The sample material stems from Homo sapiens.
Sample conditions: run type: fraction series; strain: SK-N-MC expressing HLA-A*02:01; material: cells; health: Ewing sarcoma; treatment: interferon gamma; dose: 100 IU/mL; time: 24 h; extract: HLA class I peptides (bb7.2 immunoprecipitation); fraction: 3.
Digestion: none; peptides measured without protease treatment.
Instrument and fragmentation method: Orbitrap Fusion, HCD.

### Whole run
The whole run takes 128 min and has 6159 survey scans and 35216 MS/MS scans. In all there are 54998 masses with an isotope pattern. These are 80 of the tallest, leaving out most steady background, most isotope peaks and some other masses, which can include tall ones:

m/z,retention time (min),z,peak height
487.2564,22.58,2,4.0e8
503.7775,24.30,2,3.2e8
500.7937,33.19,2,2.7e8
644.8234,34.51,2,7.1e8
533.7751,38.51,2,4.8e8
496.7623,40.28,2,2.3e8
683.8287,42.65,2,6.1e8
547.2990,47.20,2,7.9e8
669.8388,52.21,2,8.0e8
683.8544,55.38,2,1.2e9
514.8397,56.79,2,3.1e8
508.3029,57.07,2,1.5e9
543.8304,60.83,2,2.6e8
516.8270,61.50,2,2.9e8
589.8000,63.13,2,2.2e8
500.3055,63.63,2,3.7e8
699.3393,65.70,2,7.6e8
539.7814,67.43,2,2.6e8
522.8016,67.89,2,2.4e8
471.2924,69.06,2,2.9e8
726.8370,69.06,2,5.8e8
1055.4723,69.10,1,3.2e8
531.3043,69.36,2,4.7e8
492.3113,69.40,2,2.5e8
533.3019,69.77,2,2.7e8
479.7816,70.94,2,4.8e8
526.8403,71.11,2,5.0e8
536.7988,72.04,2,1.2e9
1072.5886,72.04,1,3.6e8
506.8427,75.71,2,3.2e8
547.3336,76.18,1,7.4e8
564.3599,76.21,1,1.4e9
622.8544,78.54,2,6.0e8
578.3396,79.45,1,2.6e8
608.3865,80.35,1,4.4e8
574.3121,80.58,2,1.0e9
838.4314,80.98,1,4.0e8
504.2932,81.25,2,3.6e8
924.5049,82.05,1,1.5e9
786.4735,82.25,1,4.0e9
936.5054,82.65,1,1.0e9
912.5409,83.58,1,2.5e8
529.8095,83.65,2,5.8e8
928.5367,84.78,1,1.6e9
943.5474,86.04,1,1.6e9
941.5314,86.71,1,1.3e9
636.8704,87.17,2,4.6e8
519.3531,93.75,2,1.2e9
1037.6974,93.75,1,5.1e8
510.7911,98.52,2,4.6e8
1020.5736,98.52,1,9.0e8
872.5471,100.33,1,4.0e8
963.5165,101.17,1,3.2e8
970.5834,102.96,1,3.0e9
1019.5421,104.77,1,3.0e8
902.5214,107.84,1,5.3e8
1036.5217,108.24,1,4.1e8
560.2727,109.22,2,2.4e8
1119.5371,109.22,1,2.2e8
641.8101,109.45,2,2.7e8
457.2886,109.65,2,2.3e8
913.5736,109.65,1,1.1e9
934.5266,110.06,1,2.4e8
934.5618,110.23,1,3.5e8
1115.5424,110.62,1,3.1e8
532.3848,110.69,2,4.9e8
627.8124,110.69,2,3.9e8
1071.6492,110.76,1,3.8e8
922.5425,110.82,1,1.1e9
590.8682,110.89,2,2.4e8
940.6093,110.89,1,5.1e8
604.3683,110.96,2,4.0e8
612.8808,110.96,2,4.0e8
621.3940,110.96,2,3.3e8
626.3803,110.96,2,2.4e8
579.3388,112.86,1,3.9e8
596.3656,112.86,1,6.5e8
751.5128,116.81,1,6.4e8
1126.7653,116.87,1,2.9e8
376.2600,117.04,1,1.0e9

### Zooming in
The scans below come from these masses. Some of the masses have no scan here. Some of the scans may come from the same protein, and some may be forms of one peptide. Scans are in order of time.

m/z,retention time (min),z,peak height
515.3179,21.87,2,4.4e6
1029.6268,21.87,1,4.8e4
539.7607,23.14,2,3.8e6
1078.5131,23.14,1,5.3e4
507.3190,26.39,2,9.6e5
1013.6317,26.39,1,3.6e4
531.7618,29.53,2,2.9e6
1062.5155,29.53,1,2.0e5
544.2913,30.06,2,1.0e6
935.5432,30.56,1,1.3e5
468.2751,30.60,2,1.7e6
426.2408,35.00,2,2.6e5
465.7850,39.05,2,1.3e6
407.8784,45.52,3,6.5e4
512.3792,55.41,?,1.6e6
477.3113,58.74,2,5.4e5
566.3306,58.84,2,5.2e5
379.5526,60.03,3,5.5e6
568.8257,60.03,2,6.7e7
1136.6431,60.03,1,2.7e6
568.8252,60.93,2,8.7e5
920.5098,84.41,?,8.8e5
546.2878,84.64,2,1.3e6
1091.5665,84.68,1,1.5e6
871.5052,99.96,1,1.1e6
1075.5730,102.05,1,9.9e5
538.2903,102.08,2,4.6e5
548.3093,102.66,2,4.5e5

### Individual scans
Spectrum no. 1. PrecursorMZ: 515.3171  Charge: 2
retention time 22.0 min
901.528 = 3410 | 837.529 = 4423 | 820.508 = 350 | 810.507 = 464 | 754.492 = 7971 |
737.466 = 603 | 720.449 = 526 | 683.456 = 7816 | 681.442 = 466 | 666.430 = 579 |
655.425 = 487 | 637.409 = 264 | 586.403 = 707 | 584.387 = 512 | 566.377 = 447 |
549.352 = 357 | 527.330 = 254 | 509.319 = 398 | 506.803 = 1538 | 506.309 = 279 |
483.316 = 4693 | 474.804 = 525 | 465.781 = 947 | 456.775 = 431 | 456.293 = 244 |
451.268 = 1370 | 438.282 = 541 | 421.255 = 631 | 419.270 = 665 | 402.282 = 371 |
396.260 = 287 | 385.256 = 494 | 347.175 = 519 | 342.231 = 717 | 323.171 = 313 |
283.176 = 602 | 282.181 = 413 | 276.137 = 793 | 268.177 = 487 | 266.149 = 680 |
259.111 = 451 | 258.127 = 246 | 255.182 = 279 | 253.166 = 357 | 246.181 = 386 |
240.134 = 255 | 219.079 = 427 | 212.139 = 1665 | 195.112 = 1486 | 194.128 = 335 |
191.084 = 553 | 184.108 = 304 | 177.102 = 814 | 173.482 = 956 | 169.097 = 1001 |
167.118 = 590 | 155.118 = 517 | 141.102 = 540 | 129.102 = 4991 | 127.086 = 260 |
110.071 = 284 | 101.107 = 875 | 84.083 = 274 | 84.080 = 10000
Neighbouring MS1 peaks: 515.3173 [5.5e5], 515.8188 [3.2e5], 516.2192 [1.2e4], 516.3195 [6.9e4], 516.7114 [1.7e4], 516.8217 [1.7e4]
Putative peptide: KM[Oxidation]APALRKV
Certainty: 99%
Other possibilities: none
Protein: NADH dehydrogenase [ubiquinone] iron-sulfur protein 7, mitochondrial (NDUFS7, O75251)
Peak annotations: 246.181 = y2+ | 402.282 = y3+ | 586.403 = y5+ | 683.456 = y6+ | 342.231 = y6++ | 754.492 = y7+ | 901.528 = y8+ | 451.268 = y8++ | 276.137 = b2+ | 347.175 = b3+ | 456.775 = b8++ | 385.256 = y3-NH3+ | 666.430 = y6-NH3+ | 737.466 = y7-NH3+ | 837.529 = y8-CH4SO+ | 419.270 = y8-CH4SO++ | 212.139 = b2-CH4SO+ | 258.127 = b2-H2O+ | 259.111 = b2-NH3+ | 283.176 = b3-CH4SO+ | 720.449 = b7-CH4SO+ | 101.107 = a1+ | 483.316 = precursor-CH4SO++ | 506.309 = precursor-H2O++ | 506.803 = precursor-NH3++ | 240.134 = internal APA | 282.181 = internal PAL | 438.282 = internal PALR | 566.377 = internal PALRK | 84.080 = imm K-NH3

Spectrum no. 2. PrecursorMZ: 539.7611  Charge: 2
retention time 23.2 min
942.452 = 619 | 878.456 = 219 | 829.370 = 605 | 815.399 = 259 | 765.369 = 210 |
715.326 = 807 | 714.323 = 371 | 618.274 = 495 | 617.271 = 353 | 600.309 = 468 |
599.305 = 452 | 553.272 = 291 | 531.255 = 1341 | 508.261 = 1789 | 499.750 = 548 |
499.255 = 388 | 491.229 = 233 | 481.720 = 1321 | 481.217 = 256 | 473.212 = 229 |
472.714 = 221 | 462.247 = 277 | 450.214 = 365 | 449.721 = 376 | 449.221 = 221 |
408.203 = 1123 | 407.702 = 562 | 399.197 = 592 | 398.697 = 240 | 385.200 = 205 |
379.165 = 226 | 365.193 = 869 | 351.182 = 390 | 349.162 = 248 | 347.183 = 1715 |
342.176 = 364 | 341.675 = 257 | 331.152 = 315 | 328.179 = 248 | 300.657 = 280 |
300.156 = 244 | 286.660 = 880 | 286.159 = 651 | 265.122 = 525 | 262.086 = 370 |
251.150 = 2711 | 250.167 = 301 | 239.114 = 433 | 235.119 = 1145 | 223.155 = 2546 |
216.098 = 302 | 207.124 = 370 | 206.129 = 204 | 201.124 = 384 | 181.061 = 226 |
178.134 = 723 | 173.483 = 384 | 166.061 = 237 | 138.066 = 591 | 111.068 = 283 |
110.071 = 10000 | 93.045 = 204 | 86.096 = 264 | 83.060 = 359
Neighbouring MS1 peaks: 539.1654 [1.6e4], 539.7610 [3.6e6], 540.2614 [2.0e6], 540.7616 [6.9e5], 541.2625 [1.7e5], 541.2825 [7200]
Putative peptide: HLNPHTNM[Oxidation]V
Certainty: 99%
Other possibilities: none
Protein: Nuclear pore complex protein Nup160 (NUP160, Q12769)
Peak annotations: 265.122 = y2+ | 379.165 = y3+ | 617.271 = y5+ | 714.323 = y6+ | 251.150 = b2+ | 365.193 = b3+ | 462.247 = b4+ | 599.305 = b5+ | 300.156 = b5++ | 407.702 = b7++ | 481.217 = b8++ | 201.124 = y2-CH4SO+ | 553.272 = y5-CH4SO+ | 347.183 = b3-H2O+ | 341.675 = b6-H2O++ | 398.697 = b7-H2O++ | 223.155 = a2+ | 207.124 = internal PH-CO | 216.098 = internal TN | 235.119 = internal PH | 239.114 = internal HT | 262.086 = internal NM[Oxidation] | 349.162 = internal NPH | 86.096 = imm L/I | 110.071 = imm H

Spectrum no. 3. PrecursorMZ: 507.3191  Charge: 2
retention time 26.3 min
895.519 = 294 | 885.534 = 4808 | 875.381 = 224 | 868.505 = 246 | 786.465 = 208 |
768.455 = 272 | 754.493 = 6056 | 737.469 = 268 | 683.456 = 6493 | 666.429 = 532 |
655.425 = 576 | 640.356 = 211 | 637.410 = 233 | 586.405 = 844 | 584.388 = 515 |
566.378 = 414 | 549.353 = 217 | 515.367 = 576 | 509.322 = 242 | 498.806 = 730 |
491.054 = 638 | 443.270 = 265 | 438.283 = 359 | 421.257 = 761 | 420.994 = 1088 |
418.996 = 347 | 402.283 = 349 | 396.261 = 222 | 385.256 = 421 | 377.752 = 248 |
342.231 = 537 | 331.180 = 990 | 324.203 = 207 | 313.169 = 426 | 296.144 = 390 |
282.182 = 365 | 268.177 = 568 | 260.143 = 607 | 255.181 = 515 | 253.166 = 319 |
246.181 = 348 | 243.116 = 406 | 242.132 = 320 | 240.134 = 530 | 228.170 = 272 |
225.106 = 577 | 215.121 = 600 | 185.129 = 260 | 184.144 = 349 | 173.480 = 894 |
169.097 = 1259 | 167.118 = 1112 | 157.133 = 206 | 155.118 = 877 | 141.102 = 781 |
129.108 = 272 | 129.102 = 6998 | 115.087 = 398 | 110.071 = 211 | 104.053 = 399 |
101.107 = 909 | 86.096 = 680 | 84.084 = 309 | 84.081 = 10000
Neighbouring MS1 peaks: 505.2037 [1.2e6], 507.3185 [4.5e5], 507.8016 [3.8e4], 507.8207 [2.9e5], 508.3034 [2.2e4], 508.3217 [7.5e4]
Against scan 1, this peptide measures about 16.00 Da lighter. Recurring here: that scan's y2+, y3+, y5+, y6+, y6++ and y7+. Shifted by that mass, divided by the ion's charge: that scan's b2+ to 260.143, b3+ to 331.180, y8+ to 885.534, y8++ to 443.270.
Putative peptide: KMAPALRKV
Certainty: 99%
Other possibilities: none
Protein: NADH dehydrogenase [ubiquinone] iron-sulfur protein 7, mitochondrial (NDUFS7, O75251)
Peak annotations: 246.181 = y2+ | 402.283 = y3+ | 515.367 = y4+ | 586.405 = y5+ | 683.456 = y6+ | 342.231 = y6++ | 754.493 = y7+ | 377.752 = y7++ | 885.534 = y8+ | 443.270 = y8++ | 260.143 = b2+ | 331.180 = b3+ | 768.455 = b7+ | 228.170 = y2-H2O+ | 385.256 = y3-NH3+ | 666.429 = y6-NH3+ | 737.469 = y7-NH3+ | 868.505 = y8-NH3+ | 242.132 = b2-H2O+ | 243.116 = b2-NH3+ | 313.169 = b3-H2O+ | 101.107 = a1+ | 498.806 = precursor-NH3++ | 141.102 = internal AP-CO | 157.133 = internal AL-CO | 169.097 = internal AP | 185.129 = internal AL | 240.134 = internal APA | 282.182 = internal PAL | 438.283 = internal PALR | 566.378 = internal PALRK | 84.081 = imm K-NH3 | 86.096 = imm L/I | 104.053 = imm M

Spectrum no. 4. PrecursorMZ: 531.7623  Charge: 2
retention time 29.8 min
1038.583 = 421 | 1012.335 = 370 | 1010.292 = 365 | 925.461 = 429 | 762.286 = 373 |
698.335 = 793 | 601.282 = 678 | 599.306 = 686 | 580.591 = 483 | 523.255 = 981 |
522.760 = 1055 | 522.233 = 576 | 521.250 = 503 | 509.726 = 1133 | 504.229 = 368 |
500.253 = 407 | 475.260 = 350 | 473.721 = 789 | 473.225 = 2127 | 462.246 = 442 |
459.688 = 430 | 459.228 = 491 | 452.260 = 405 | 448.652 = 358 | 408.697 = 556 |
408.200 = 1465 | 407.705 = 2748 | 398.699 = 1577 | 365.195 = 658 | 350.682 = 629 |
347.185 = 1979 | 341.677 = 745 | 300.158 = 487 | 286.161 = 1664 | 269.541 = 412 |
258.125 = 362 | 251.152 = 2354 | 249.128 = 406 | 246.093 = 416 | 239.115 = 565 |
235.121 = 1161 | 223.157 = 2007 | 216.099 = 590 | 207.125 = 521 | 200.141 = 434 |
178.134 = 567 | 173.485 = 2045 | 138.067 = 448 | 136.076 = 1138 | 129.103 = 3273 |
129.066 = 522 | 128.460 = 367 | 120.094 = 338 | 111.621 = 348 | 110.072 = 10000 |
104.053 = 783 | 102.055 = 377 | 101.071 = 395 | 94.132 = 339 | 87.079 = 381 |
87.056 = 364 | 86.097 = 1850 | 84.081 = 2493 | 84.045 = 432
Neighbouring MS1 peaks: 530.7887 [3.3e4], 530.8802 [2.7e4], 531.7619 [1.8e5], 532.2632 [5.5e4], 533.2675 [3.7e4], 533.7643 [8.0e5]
Against scan 2, the neutral mass is about 16.00 Da lighter. The peaks in common include scan 2's b2+, b3+, b4+, b5+, b5++ and b7++. Moved by the same mass, divided by the ion's charge: scan 2's b8++ to 473.225, y2+ to 249.128, y5+ to 601.282, y6+ to 698.335.
Putative peptide: HLNPHTNMV
Certainty: 99%
Other possibilities: none
Protein: Nuclear pore complex protein Nup160 (NUP160, Q12769)
Peak annotations: 249.128 = y2+ | 601.282 = y5+ | 698.335 = y6+ | 925.461 = y8+ | 251.152 = b2+ | 365.195 = b3+ | 462.246 = b4+ | 599.306 = b5+ | 300.158 = b5++ | 350.682 = b6++ | 407.705 = b7++ | 473.225 = b8++ | 347.185 = b3-H2O+ | 341.677 = b6-H2O++ | 398.699 = b7-H2O++ | 223.157 = a2+ | 522.760 = precursor-H2O++ | 523.255 = precursor-NH3++ | 207.125 = internal PH-CO | 216.099 = internal TN | 235.121 = internal PH | 239.115 = internal HT | 246.093 = internal NM | 86.097 = imm L/I | 87.056 = imm N | 104.053 = imm M | 110.072 = imm H

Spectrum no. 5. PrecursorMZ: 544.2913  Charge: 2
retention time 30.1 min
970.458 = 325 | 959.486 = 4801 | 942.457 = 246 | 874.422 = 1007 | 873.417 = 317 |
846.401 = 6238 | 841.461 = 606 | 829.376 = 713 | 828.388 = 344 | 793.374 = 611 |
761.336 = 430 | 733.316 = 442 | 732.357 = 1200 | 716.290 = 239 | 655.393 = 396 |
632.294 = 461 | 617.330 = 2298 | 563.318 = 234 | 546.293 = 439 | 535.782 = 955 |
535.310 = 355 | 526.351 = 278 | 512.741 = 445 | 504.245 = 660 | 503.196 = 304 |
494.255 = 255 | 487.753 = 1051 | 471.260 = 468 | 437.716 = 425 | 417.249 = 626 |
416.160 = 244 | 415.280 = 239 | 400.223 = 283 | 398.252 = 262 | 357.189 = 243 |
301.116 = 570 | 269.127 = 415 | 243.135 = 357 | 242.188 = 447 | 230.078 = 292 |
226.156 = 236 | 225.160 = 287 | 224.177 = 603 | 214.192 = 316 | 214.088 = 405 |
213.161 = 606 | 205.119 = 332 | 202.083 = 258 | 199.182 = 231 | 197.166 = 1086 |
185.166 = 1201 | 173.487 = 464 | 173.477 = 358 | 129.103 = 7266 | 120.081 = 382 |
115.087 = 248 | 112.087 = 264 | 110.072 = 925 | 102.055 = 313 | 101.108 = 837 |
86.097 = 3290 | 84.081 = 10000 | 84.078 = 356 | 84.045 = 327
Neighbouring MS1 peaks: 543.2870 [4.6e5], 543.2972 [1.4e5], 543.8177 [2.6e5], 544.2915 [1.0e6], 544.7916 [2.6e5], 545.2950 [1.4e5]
Putative peptide: KLNDAEREL
Certainty: 99%
Other possibilities: none
Protein: Kanadaptin (SLC4A1AP, Q9BWU0)
Peak annotations: 417.249 = y3+ | 546.293 = y4+ | 617.330 = y5+ | 732.357 = y6+ | 846.401 = y7+ | 959.486 = y8+ | 242.188 = b2+ | 471.260 = b4+ | 243.135 = y2-H2O+ | 400.223 = y3-NH3+ | 828.388 = y7-H2O+ | 829.376 = y7-NH3+ | 942.457 = y8-NH3+ | 224.177 = b2-H2O+ | 225.160 = b2-NH3+ | 101.108 = a1+ | 214.192 = a2+ | 535.782 = precursor-NH3++ | 202.083 = internal ND-CO | 230.078 = internal ND | 301.116 = internal NDA | 357.189 = internal AER | 84.045 = imm E-H2O | 84.081 = imm K-NH3 | 86.097 = imm L/I | 102.055 = imm E | 112.087 = imm R-NH3

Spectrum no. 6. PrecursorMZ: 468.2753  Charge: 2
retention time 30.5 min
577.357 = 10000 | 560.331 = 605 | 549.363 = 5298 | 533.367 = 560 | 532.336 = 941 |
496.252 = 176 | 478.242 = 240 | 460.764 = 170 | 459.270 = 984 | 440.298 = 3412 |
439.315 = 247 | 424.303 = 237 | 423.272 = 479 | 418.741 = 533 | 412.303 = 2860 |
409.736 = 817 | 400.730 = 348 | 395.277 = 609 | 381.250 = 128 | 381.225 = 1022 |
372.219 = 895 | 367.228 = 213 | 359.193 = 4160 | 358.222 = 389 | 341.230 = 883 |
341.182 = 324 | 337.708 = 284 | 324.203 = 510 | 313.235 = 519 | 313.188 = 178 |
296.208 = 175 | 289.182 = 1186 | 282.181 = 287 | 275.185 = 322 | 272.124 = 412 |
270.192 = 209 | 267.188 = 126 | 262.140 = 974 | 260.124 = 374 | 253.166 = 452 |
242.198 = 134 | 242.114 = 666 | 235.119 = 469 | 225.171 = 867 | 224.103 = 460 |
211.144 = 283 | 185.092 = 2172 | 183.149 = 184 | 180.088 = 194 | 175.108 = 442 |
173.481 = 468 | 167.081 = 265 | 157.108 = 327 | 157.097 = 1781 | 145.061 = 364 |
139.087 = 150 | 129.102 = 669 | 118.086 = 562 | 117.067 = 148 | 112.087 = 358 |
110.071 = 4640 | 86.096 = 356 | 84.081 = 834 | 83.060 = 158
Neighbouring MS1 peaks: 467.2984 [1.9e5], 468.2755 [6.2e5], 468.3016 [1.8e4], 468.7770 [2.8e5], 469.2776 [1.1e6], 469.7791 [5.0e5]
Putative peptide: RLAVHPSGV
Certainty: 99%
Other possibilities: none
Protein: Ubiquitin-like protein ISG15 (ISG15, P05161)
Peak annotations: 118.086 = y1+ | 175.108 = y2+ | 262.140 = y3+ | 359.193 = y4+ | 496.252 = y5+ | 270.192 = b2+ | 341.230 = b3+ | 440.298 = b4+ | 577.357 = b5+ | 289.182 = b5++ | 337.708 = b6++ | 381.225 = b7++ | 409.736 = b8++ | 157.097 = y2-H2O+ | 341.182 = y4-H2O+ | 478.242 = y5-H2O+ | 253.166 = b2-NH3+ | 324.203 = b3-NH3+ | 423.272 = b4-NH3+ | 560.331 = b5-NH3+ | 372.219 = b7-H2O++ | 400.730 = b8-H2O++ | 242.198 = a2+ | 313.235 = a3+ | 412.303 = a4+ | 549.363 = a5+ | 459.270 = precursor-H2O++ | 117.067 = internal SG-CO | 145.061 = internal SG | 167.081 = internal PS-H2O | 185.092 = internal PS | 224.103 = internal PSG-H2O | 235.119 = internal HP | 242.114 = internal PSG | 86.096 = imm L/I | 110.071 = imm H | 112.087 = imm R-NH3

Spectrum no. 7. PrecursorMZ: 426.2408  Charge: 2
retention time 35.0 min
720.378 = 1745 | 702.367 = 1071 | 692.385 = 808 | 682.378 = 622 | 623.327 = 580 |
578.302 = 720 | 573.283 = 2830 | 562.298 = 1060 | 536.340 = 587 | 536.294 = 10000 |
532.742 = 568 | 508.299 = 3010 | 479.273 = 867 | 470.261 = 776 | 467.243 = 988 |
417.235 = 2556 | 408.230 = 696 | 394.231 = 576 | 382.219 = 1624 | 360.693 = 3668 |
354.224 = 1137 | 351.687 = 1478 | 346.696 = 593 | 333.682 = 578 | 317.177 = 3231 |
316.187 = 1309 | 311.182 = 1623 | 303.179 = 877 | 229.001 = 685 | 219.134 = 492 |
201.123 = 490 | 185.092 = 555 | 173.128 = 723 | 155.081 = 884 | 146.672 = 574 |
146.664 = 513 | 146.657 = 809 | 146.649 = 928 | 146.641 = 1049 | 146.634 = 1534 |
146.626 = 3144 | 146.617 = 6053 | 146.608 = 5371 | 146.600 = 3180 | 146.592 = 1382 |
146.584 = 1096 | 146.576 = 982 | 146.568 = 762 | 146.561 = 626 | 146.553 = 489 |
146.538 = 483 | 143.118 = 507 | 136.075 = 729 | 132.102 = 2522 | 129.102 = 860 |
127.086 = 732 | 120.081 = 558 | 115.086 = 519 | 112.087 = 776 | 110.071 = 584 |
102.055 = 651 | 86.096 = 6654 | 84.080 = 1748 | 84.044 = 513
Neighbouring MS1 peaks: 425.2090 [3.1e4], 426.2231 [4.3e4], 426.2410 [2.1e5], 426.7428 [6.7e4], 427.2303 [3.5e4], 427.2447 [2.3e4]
Putative peptide: GPRAPGPSL
Certainty: 99%
Other possibilities: none
Protein: Nucleoside diphosphate kinase, mitochondrial (NME4, O00746)
Peak annotations: 132.102 = y1+ | 219.134 = y2+ | 316.187 = y3+ | 470.261 = y5+ | 155.081 = b2+ | 311.182 = b3+ | 382.219 = b4+ | 479.273 = b5+ | 536.294 = b6+ | 317.177 = b7++ | 720.378 = b8+ | 360.693 = b8++ | 201.123 = y2-H2O+ | 702.367 = b8-H2O+ | 351.687 = b8-H2O++ | 127.086 = a2+ | 354.224 = a4+ | 508.299 = a6+ | 692.385 = a8+ | 417.235 = precursor-H2O++ | 185.092 = internal PS | 86.096 = imm L/I | 112.087 = imm R-NH3

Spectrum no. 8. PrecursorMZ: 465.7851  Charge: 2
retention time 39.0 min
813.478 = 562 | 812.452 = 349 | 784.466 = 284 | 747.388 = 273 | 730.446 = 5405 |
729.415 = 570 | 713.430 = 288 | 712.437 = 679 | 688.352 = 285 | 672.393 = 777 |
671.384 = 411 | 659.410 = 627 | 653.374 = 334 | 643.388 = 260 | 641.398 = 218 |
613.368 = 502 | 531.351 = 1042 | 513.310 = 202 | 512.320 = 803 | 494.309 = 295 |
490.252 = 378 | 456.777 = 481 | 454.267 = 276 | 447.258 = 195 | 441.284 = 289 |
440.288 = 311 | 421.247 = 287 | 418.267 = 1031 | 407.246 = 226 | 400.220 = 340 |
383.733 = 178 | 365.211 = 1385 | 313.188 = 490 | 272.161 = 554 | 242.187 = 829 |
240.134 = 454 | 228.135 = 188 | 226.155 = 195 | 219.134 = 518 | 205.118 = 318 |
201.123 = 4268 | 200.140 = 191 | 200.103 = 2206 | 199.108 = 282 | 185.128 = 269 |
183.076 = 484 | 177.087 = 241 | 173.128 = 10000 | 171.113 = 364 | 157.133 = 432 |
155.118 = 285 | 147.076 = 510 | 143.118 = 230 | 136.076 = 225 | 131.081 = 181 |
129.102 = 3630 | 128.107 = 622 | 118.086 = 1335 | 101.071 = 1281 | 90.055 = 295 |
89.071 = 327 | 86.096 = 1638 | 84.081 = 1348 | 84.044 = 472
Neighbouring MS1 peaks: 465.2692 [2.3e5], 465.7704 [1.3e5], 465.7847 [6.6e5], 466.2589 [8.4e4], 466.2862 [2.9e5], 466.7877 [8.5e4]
Putative peptide: TVAQIKATV
Certainty: 99%
Other possibilities: none
Protein: BPTF-associated chromatin complex component 1 (BACC1, Q8IXM2)
Peak annotations: 118.086 = y1+ | 219.134 = y2+ | 418.267 = y4+ | 531.351 = y5+ | 659.410 = y6+ | 730.446 = y7+ | 201.123 = b2+ | 272.161 = b3+ | 400.220 = b4+ | 641.398 = b6+ | 712.437 = b7+ | 813.478 = b8+ | 407.246 = b8++ | 173.128 = a2+ | 456.777 = precursor-H2O++ | 143.118 = internal VA-CO | 171.113 = internal VA | 200.103 = internal AQ | 200.140 = internal KA | 313.188 = internal AQI | 441.284 = internal AQIK | 84.044 = imm Q-NH3 | 84.081 = imm K-NH3 | 86.096 = imm L/I | 101.071 = imm Q
Probably co-isolated: KLPTPTSSV (2+), giving 205.118 = y2+ | 242.187 = b2+ | 440.288 = b4+ | 490.252 = y5+ | 688.352 = y7+ | 812.452 = b8+

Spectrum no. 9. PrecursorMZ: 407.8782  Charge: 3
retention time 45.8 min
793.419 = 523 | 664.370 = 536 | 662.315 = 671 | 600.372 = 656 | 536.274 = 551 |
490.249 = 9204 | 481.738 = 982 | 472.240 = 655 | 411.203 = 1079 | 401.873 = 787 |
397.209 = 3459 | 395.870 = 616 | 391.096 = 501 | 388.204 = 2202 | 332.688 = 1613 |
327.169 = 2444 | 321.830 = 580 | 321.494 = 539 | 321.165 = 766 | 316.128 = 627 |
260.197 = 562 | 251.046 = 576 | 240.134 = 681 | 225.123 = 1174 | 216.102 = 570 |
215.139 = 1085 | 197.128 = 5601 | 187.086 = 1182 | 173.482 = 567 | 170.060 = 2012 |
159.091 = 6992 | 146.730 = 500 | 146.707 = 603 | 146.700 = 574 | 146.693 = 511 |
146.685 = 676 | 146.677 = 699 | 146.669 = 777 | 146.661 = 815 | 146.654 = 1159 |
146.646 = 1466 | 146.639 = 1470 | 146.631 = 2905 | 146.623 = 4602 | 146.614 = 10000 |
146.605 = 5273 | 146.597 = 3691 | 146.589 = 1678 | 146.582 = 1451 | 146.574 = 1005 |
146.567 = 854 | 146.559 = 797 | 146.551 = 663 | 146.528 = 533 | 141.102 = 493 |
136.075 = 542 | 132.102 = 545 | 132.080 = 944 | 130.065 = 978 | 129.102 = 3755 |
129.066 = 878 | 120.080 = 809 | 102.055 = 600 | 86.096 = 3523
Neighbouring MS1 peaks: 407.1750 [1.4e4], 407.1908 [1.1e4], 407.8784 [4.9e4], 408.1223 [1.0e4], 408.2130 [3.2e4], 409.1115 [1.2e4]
Putative peptide: ELWEKEM[Oxidation]KL
Certainty: 99%
Other possibilities: none
Protein: Neuron navigator 1 (NAV1, Q8NEY1)
Peak annotations: 132.102 = y1+ | 260.197 = y2+ | 536.274 = y4+ | 664.370 = y5+ | 332.688 = y5++ | 793.419 = y6+ | 397.209 = y6++ | 490.249 = y7++ | 327.169 = y7+++ | 600.372 = y5-CH4SO+ | 388.204 = y6-H2O++ | 481.738 = y7-NH3++ | 225.123 = b2-H2O+ | 411.203 = b3-H2O+ | 102.055 = a1+ | 215.139 = a2+ | 401.873 = precursor-H2O+++ | 86.096 = imm L/I | 159.091 = imm W

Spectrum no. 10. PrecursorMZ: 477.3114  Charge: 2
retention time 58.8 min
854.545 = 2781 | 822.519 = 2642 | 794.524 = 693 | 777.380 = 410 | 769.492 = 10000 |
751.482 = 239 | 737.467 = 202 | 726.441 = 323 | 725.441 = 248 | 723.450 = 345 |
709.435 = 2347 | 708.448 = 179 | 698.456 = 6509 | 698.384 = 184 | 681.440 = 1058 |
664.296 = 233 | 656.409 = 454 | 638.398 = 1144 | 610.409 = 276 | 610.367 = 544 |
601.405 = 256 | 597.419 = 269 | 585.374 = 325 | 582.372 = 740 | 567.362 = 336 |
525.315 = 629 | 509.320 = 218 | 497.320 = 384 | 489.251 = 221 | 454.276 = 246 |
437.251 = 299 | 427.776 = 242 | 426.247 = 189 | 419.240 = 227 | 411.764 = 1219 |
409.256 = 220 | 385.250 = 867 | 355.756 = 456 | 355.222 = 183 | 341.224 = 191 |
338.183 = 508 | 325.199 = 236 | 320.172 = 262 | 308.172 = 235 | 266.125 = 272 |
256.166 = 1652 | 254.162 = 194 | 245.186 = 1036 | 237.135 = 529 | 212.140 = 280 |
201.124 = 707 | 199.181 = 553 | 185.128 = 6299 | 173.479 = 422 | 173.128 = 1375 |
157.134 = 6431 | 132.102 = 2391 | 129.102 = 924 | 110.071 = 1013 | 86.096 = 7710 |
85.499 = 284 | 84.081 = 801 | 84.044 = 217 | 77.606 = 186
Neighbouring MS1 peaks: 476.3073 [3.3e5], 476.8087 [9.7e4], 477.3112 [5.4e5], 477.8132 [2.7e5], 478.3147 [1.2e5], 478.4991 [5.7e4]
Putative peptide: ALRPSLALL
Certainty: 98%
Other possibilities: none
Protein: Protein FAM151A (FAM151A, Q8WW52)
Peak annotations: 132.102 = y1+ | 245.186 = y2+ | 769.492 = y7+ | 385.250 = y7++ | 185.128 = b2+ | 525.315 = b5+ | 638.398 = b6+ | 709.435 = b7+ | 355.222 = b7++ | 822.519 = b8+ | 411.764 = b8++ | 751.482 = y7-H2O+ | 157.134 = a2+ | 497.320 = a5+ | 681.440 = a7+ | 794.524 = a8+ | 173.128 = internal SL-CO | 201.124 = internal SL | 254.162 = internal RP | 454.276 = internal LRPS | 86.096 = imm L/I

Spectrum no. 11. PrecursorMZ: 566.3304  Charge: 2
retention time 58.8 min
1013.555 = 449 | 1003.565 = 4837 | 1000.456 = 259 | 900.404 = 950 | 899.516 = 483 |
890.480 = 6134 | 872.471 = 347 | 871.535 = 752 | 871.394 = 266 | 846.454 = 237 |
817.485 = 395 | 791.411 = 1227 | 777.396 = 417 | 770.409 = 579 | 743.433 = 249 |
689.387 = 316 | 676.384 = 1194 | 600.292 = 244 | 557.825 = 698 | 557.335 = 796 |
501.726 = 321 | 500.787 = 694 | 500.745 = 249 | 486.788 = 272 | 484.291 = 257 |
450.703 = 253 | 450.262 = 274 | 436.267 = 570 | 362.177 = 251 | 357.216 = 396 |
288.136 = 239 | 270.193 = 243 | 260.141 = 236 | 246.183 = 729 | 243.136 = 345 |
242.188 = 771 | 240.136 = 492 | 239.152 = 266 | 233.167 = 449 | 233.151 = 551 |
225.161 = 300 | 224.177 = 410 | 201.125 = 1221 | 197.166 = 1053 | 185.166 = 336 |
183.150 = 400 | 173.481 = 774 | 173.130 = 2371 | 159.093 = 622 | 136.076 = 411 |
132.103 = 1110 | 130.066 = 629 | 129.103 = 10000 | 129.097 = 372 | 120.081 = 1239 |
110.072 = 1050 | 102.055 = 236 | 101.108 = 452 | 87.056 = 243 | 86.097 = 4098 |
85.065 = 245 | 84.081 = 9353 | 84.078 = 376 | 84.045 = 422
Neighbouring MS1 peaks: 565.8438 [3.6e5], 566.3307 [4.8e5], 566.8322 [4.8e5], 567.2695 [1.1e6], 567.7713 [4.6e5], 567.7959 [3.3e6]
Putative peptide: KLVDRTWTL
Certainty: 99%
Other possibilities: none
Protein: cAMP-dependent protein kinase catalytic subunit PRKX (PRKX, P51817) (or a close relative)
Peak annotations: 132.103 = y1+ | 233.151 = y2+ | 676.384 = y5+ | 791.411 = y6+ | 890.480 = y7+ | 1003.565 = y8+ | 242.188 = b2+ | 899.516 = b7+ | 450.262 = b7++ | 500.787 = b8++ | 872.471 = y7-H2O+ | 224.177 = b2-H2O+ | 225.161 = b2-NH3+ | 101.108 = a1+ | 557.825 = precursor-NH3++ | 484.291 = internal LVDR | 84.081 = imm K-NH3 | 86.097 = imm L/I | 159.093 = imm W

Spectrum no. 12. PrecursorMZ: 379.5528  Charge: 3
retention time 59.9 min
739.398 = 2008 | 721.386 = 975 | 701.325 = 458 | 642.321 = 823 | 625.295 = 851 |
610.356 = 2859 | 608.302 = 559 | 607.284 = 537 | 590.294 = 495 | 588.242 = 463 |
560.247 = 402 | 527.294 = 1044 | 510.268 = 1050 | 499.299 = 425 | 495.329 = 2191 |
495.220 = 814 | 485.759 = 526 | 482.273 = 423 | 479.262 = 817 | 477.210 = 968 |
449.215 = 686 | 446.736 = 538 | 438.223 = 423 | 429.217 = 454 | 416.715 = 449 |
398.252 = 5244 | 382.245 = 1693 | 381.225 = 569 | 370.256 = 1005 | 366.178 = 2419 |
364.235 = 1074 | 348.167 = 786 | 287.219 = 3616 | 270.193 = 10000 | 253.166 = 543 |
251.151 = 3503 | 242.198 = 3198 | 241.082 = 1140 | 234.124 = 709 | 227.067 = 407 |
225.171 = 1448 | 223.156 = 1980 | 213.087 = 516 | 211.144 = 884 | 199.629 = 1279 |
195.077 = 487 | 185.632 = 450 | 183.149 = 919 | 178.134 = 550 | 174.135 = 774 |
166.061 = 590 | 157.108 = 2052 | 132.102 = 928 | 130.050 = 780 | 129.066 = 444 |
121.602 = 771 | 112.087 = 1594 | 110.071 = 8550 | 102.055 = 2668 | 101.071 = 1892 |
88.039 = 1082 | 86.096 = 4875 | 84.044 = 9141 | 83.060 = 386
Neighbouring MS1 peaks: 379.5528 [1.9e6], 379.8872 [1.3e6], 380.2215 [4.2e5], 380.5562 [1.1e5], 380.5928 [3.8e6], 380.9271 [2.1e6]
Putative peptide: RLQEDLHIL
Certainty: 99%
Other possibilities: none
Protein: NFX1-type zinc finger-containing protein 1 (ZNFX1, Q9P2E3)
Peak annotations: 132.102 = y1+ | 382.245 = y3+ | 495.329 = y4+ | 610.356 = y5+ | 739.398 = y6+ | 270.193 = b2+ | 398.252 = b3+ | 199.629 = b3++ | 527.294 = b4+ | 642.321 = b5+ | 446.736 = b7++ | 364.235 = y3-H2O+ | 721.386 = y6-H2O+ | 253.166 = b2-NH3+ | 381.225 = b3-NH3+ | 510.268 = b4-NH3+ | 625.295 = b5-NH3+ | 438.223 = b7-NH3++ | 242.198 = a2+ | 370.256 = a3+ | 499.299 = a4+ | 223.156 = internal LH-CO | 251.151 = internal LH | 366.178 = internal DLH | 479.262 = internal DLHI | 495.220 = internal EDLH | 84.044 = imm E-H2O | 86.096 = imm L/I | 88.039 = imm D | 101.071 = imm Q | 102.055 = imm E | 110.071 = imm H | 112.087 = imm R-NH3

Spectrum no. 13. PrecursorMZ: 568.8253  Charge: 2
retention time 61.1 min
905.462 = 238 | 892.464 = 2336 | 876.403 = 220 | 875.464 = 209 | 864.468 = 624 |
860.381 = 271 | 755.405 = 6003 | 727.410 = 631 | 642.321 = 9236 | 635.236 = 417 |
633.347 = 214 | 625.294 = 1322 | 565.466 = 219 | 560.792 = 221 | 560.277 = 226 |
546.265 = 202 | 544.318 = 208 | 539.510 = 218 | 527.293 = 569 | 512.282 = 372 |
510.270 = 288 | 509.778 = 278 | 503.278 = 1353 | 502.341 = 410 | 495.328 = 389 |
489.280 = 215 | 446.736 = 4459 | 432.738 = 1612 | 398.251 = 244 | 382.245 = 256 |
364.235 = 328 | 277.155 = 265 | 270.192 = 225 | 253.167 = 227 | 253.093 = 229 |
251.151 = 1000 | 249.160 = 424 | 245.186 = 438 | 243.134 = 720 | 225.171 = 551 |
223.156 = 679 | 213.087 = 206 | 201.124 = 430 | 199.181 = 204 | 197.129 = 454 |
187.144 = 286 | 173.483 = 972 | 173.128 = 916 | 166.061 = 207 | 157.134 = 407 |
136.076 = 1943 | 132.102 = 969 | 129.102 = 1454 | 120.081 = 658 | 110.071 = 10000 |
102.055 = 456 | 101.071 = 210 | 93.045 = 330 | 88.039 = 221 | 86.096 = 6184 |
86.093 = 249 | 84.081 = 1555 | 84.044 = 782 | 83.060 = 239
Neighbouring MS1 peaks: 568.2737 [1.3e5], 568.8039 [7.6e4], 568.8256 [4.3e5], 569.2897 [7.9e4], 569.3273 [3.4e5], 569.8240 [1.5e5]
The same neutral mass as scan 12, at another charge. Shared peaks include scan 12's b2+, b3+, b4+, b5+, b7++, y1+, y3+ and y4+.
Putative peptide: RLQEDLHIL
Certainty: 70%
Other possibilities: LGRAEDLHLL - 30%
Different peptides fit this precursor.
Protein: NFX1-type zinc finger-containing protein 1 (ZNFX1, Q9P2E3), if the peptide is right
Peak annotations (first sequence): 132.102 = y1+ | 245.186 = y2+ | 382.245 = y3+ | 495.328 = y4+ | 270.192 = b2+ | 398.251 = b3+ | 527.293 = b4+ | 642.321 = b5+ | 755.405 = b6+ | 892.464 = b7+ | 446.736 = b7++ | 503.278 = b8++ | 364.235 = y3-H2O+ | 253.167 = b2-NH3+ | 510.270 = b4-NH3+ | 625.294 = b5-NH3+ | 727.410 = a6+ | 864.468 = a7+ | 223.156 = internal LH-CO | 251.151 = internal LH | 84.044 = imm E-H2O | 86.096 = imm L/I | 88.039 = imm D | 101.071 = imm Q | 102.055 = imm E | 110.071 = imm H

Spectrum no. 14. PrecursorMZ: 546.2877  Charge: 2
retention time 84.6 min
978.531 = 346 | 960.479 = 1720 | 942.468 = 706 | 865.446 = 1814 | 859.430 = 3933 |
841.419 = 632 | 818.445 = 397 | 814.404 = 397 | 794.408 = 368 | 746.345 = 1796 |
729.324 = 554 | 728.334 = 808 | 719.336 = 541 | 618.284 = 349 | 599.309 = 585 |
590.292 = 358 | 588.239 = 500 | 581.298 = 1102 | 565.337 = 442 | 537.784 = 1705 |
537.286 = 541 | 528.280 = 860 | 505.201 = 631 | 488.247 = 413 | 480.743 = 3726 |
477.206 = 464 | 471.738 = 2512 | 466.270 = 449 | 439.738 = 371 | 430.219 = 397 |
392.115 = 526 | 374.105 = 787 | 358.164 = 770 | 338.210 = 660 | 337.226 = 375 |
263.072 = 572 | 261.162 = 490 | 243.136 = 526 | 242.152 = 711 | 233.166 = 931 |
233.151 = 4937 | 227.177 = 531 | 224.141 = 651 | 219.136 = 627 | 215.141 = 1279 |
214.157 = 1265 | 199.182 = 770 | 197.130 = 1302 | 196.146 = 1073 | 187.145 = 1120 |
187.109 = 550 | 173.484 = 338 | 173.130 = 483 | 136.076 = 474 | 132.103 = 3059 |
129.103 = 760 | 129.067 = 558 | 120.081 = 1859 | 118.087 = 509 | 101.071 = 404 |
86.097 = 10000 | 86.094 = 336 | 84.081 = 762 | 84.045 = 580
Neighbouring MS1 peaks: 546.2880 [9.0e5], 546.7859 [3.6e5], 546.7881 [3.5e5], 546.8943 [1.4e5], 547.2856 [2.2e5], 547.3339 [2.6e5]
Putative peptide: QILEDM[Oxidation]ITI
Certainty: 99%
Other possibilities: none
Protein: Nuclear pore complex protein Nup160 (NUP160, Q12769)
Peak annotations: 132.103 = y1+ | 233.151 = y2+ | 242.152 = b2+ | 599.309 = b5+ | 746.345 = b6+ | 859.430 = b7+ | 960.479 = b8+ | 215.141 = y2-H2O+ | 590.292 = y5-H2O+ | 719.336 = y6-H2O+ | 224.141 = b2-H2O+ | 337.226 = b3-H2O+ | 338.210 = b3-NH3+ | 466.270 = b4-H2O+ | 581.298 = b5-H2O+ | 728.334 = b6-H2O+ | 729.324 = b6-NH3+ | 841.419 = b7-H2O+ | 942.468 = b8-H2O+ | 101.071 = a1+ | 214.157 = a2+ | 537.286 = precursor-H2O++ | 199.182 = internal IL-CO | 227.177 = internal IL | 243.136 = internal LE | 263.072 = internal DM[Oxidation] | 358.164 = internal LED | 374.105 = internal EDM[Oxidation]-H2O | 392.115 = internal EDM[Oxidation] | 477.206 = internal DM[Oxidation]IT | 505.201 = internal LEDM[Oxidation] | 84.045 = imm E-H2O | 86.097 = imm L/I

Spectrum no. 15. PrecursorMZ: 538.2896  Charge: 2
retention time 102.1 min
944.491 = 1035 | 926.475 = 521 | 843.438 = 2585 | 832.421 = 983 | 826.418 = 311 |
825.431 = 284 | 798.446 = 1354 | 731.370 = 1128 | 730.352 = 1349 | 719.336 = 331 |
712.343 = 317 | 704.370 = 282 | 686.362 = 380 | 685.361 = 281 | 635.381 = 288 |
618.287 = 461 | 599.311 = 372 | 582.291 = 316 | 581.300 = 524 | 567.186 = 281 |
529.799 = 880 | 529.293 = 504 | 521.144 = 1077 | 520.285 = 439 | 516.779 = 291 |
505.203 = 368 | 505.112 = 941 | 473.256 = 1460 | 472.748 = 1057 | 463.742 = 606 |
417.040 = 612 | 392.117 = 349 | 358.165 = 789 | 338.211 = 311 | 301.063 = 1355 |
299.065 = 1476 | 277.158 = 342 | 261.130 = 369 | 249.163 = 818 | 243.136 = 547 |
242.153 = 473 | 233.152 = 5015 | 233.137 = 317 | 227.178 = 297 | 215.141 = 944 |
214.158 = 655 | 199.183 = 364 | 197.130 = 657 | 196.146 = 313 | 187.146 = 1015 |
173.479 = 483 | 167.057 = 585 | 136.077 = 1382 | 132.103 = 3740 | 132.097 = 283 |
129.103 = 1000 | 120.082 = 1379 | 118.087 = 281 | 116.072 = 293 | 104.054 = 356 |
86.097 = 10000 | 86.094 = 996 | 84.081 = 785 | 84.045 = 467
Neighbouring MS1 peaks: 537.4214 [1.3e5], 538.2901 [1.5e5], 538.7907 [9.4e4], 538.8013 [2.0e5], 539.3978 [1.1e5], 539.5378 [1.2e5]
Relative to scan 14, this peptide measures about 16.00 Da lighter. Recurring here: that scan's b2+, b5+, y1+ and y2+. Shifted by that mass: scan 14's b6+ to 730.352, b7+ to 843.438, b8+ to 944.491.
Putative peptide: QILEDMITI
Certainty: 99%
Other possibilities: none
Protein: Nuclear pore complex protein Nup160 (NUP160, Q12769)
Peak annotations: 132.103 = y1+ | 233.152 = y2+ | 242.153 = b2+ | 599.311 = b5+ | 730.352 = b6+ | 843.438 = b7+ | 944.491 = b8+ | 215.141 = y2-H2O+ | 338.211 = b3-NH3+ | 581.300 = b5-H2O+ | 712.343 = b6-H2O+ | 825.431 = b7-H2O+ | 826.418 = b7-NH3+ | 926.475 = b8-H2O+ | 214.158 = a2+ | 529.293 = precursor-H2O++ | 199.183 = internal IL-CO | 227.178 = internal IL | 243.136 = internal LE | 358.165 = internal LED | 84.045 = imm E-H2O | 86.097 = imm L/I | 104.054 = imm M

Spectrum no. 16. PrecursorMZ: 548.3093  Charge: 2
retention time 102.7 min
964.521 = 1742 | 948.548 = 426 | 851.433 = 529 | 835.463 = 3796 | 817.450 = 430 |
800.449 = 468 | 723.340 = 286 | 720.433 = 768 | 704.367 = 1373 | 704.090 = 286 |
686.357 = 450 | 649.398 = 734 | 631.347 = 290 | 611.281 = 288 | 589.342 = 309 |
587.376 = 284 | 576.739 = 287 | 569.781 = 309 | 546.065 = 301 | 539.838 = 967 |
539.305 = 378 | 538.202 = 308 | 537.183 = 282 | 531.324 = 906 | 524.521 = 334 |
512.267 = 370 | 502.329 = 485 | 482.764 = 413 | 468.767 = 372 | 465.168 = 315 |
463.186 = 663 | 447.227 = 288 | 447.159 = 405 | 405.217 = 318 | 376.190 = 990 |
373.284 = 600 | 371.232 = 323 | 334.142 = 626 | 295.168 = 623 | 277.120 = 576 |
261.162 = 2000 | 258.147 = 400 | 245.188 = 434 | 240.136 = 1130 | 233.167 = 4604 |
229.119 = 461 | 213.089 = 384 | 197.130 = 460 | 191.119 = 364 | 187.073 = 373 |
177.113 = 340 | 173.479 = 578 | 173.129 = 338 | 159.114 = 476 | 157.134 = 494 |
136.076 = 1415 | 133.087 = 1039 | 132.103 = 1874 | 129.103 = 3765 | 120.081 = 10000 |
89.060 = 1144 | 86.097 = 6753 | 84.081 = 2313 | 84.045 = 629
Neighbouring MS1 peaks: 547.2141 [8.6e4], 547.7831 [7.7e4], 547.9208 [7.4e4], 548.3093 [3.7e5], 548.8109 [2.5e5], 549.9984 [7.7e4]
Putative peptide: FLDAFEKLL
Certainty: 99%
Other possibilities: none
Protein: Nucleolar MIF4G domain-containing protein 1 (NOM1, Q5C9Z4)
Peak annotations: 132.103 = y1+ | 245.188 = y2+ | 373.284 = y3+ | 502.329 = y4+ | 649.398 = y5+ | 720.433 = y6+ | 835.463 = y7+ | 948.548 = y8+ | 261.162 = b2+ | 376.190 = b3+ | 447.227 = b4+ | 723.340 = b6+ | 851.433 = b7+ | 964.521 = b8+ | 482.764 = b8++ | 817.450 = y7-H2O+ | 233.167 = a2+ | 539.305 = precursor-H2O++ | 187.073 = internal DA | 229.119 = internal LD | 240.136 = internal EK-H2O | 258.147 = internal EK | 277.120 = internal FE | 334.142 = internal DAF | 371.232 = internal EKL | 405.217 = internal FEK | 463.186 = internal DAFE | 84.045 = imm E-H2O | 84.081 = imm K-NH3 | 86.097 = imm L/I | 120.081 = imm F

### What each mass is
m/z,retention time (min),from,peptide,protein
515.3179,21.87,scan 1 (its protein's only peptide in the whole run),KM[Oxidation]APALRKV,NDUFS7 (rests on one peptide)
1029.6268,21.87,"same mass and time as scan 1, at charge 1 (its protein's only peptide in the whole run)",KM[Oxidation]APALRKV,NDUFS7 (rests on one peptide)
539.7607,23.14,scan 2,HLNPHTNM[Oxidation]V,NUP160
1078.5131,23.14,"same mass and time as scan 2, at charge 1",HLNPHTNM[Oxidation]V,NUP160
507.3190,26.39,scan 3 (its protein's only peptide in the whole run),KMAPALRKV,NDUFS7 (rests on one peptide)
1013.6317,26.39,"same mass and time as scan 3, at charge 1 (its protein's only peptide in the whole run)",KMAPALRKV,NDUFS7 (rests on one peptide)
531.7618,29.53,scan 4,HLNPHTNMV,NUP160
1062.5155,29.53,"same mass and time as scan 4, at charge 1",HLNPHTNMV,NUP160
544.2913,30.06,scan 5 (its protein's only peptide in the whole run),KLNDAEREL,SLC4A1AP (rests on one peptide)
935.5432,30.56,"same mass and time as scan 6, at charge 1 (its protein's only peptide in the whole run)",RLAVHPSGV,ISG15 (rests on one peptide)
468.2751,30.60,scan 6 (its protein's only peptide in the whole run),RLAVHPSGV,ISG15 (rests on one peptide)
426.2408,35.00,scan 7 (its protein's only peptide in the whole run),GPRAPGPSL,NME4 (rests on one peptide)
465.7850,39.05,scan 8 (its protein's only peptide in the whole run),TVAQIKATV,BACC1 (rests on one peptide)
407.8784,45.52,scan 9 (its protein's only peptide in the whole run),ELWEKEM[Oxidation]KL,NAV1 (rests on one peptide)
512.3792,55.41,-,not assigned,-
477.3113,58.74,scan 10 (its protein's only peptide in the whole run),ALRPSLALL,FAM151A (rests on one peptide)
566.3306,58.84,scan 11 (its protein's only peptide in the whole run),KLVDRTWTL,PRKX (or a close relative) (rests on one peptide)
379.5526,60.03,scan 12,RLQEDLHIL,ZNFX1
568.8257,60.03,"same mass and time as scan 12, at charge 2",RLQEDLHIL,ZNFX1
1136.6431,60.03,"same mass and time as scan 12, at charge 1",RLQEDLHIL,ZNFX1
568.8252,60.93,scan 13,RLQEDLHIL (uncertain),"ZNFX1, if the peptide is right"
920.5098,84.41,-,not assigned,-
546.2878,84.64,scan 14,QILEDM[Oxidation]ITI,NUP160
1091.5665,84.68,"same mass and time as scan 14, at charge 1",QILEDM[Oxidation]ITI,NUP160
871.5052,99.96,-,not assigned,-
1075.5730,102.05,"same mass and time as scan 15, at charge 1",QILEDMITI,NUP160
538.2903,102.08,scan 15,QILEDMITI,NUP160
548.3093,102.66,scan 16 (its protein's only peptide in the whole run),FLDAFEKLL,NOM1 (rests on one peptide)

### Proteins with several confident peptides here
- Scans 2, 4, 14 and 15: 2 peptides of Nuclear pore complex protein Nup160 (NUP160, Q12769). These scans cover residues 549-557 and 641-649 of its 1436 residues.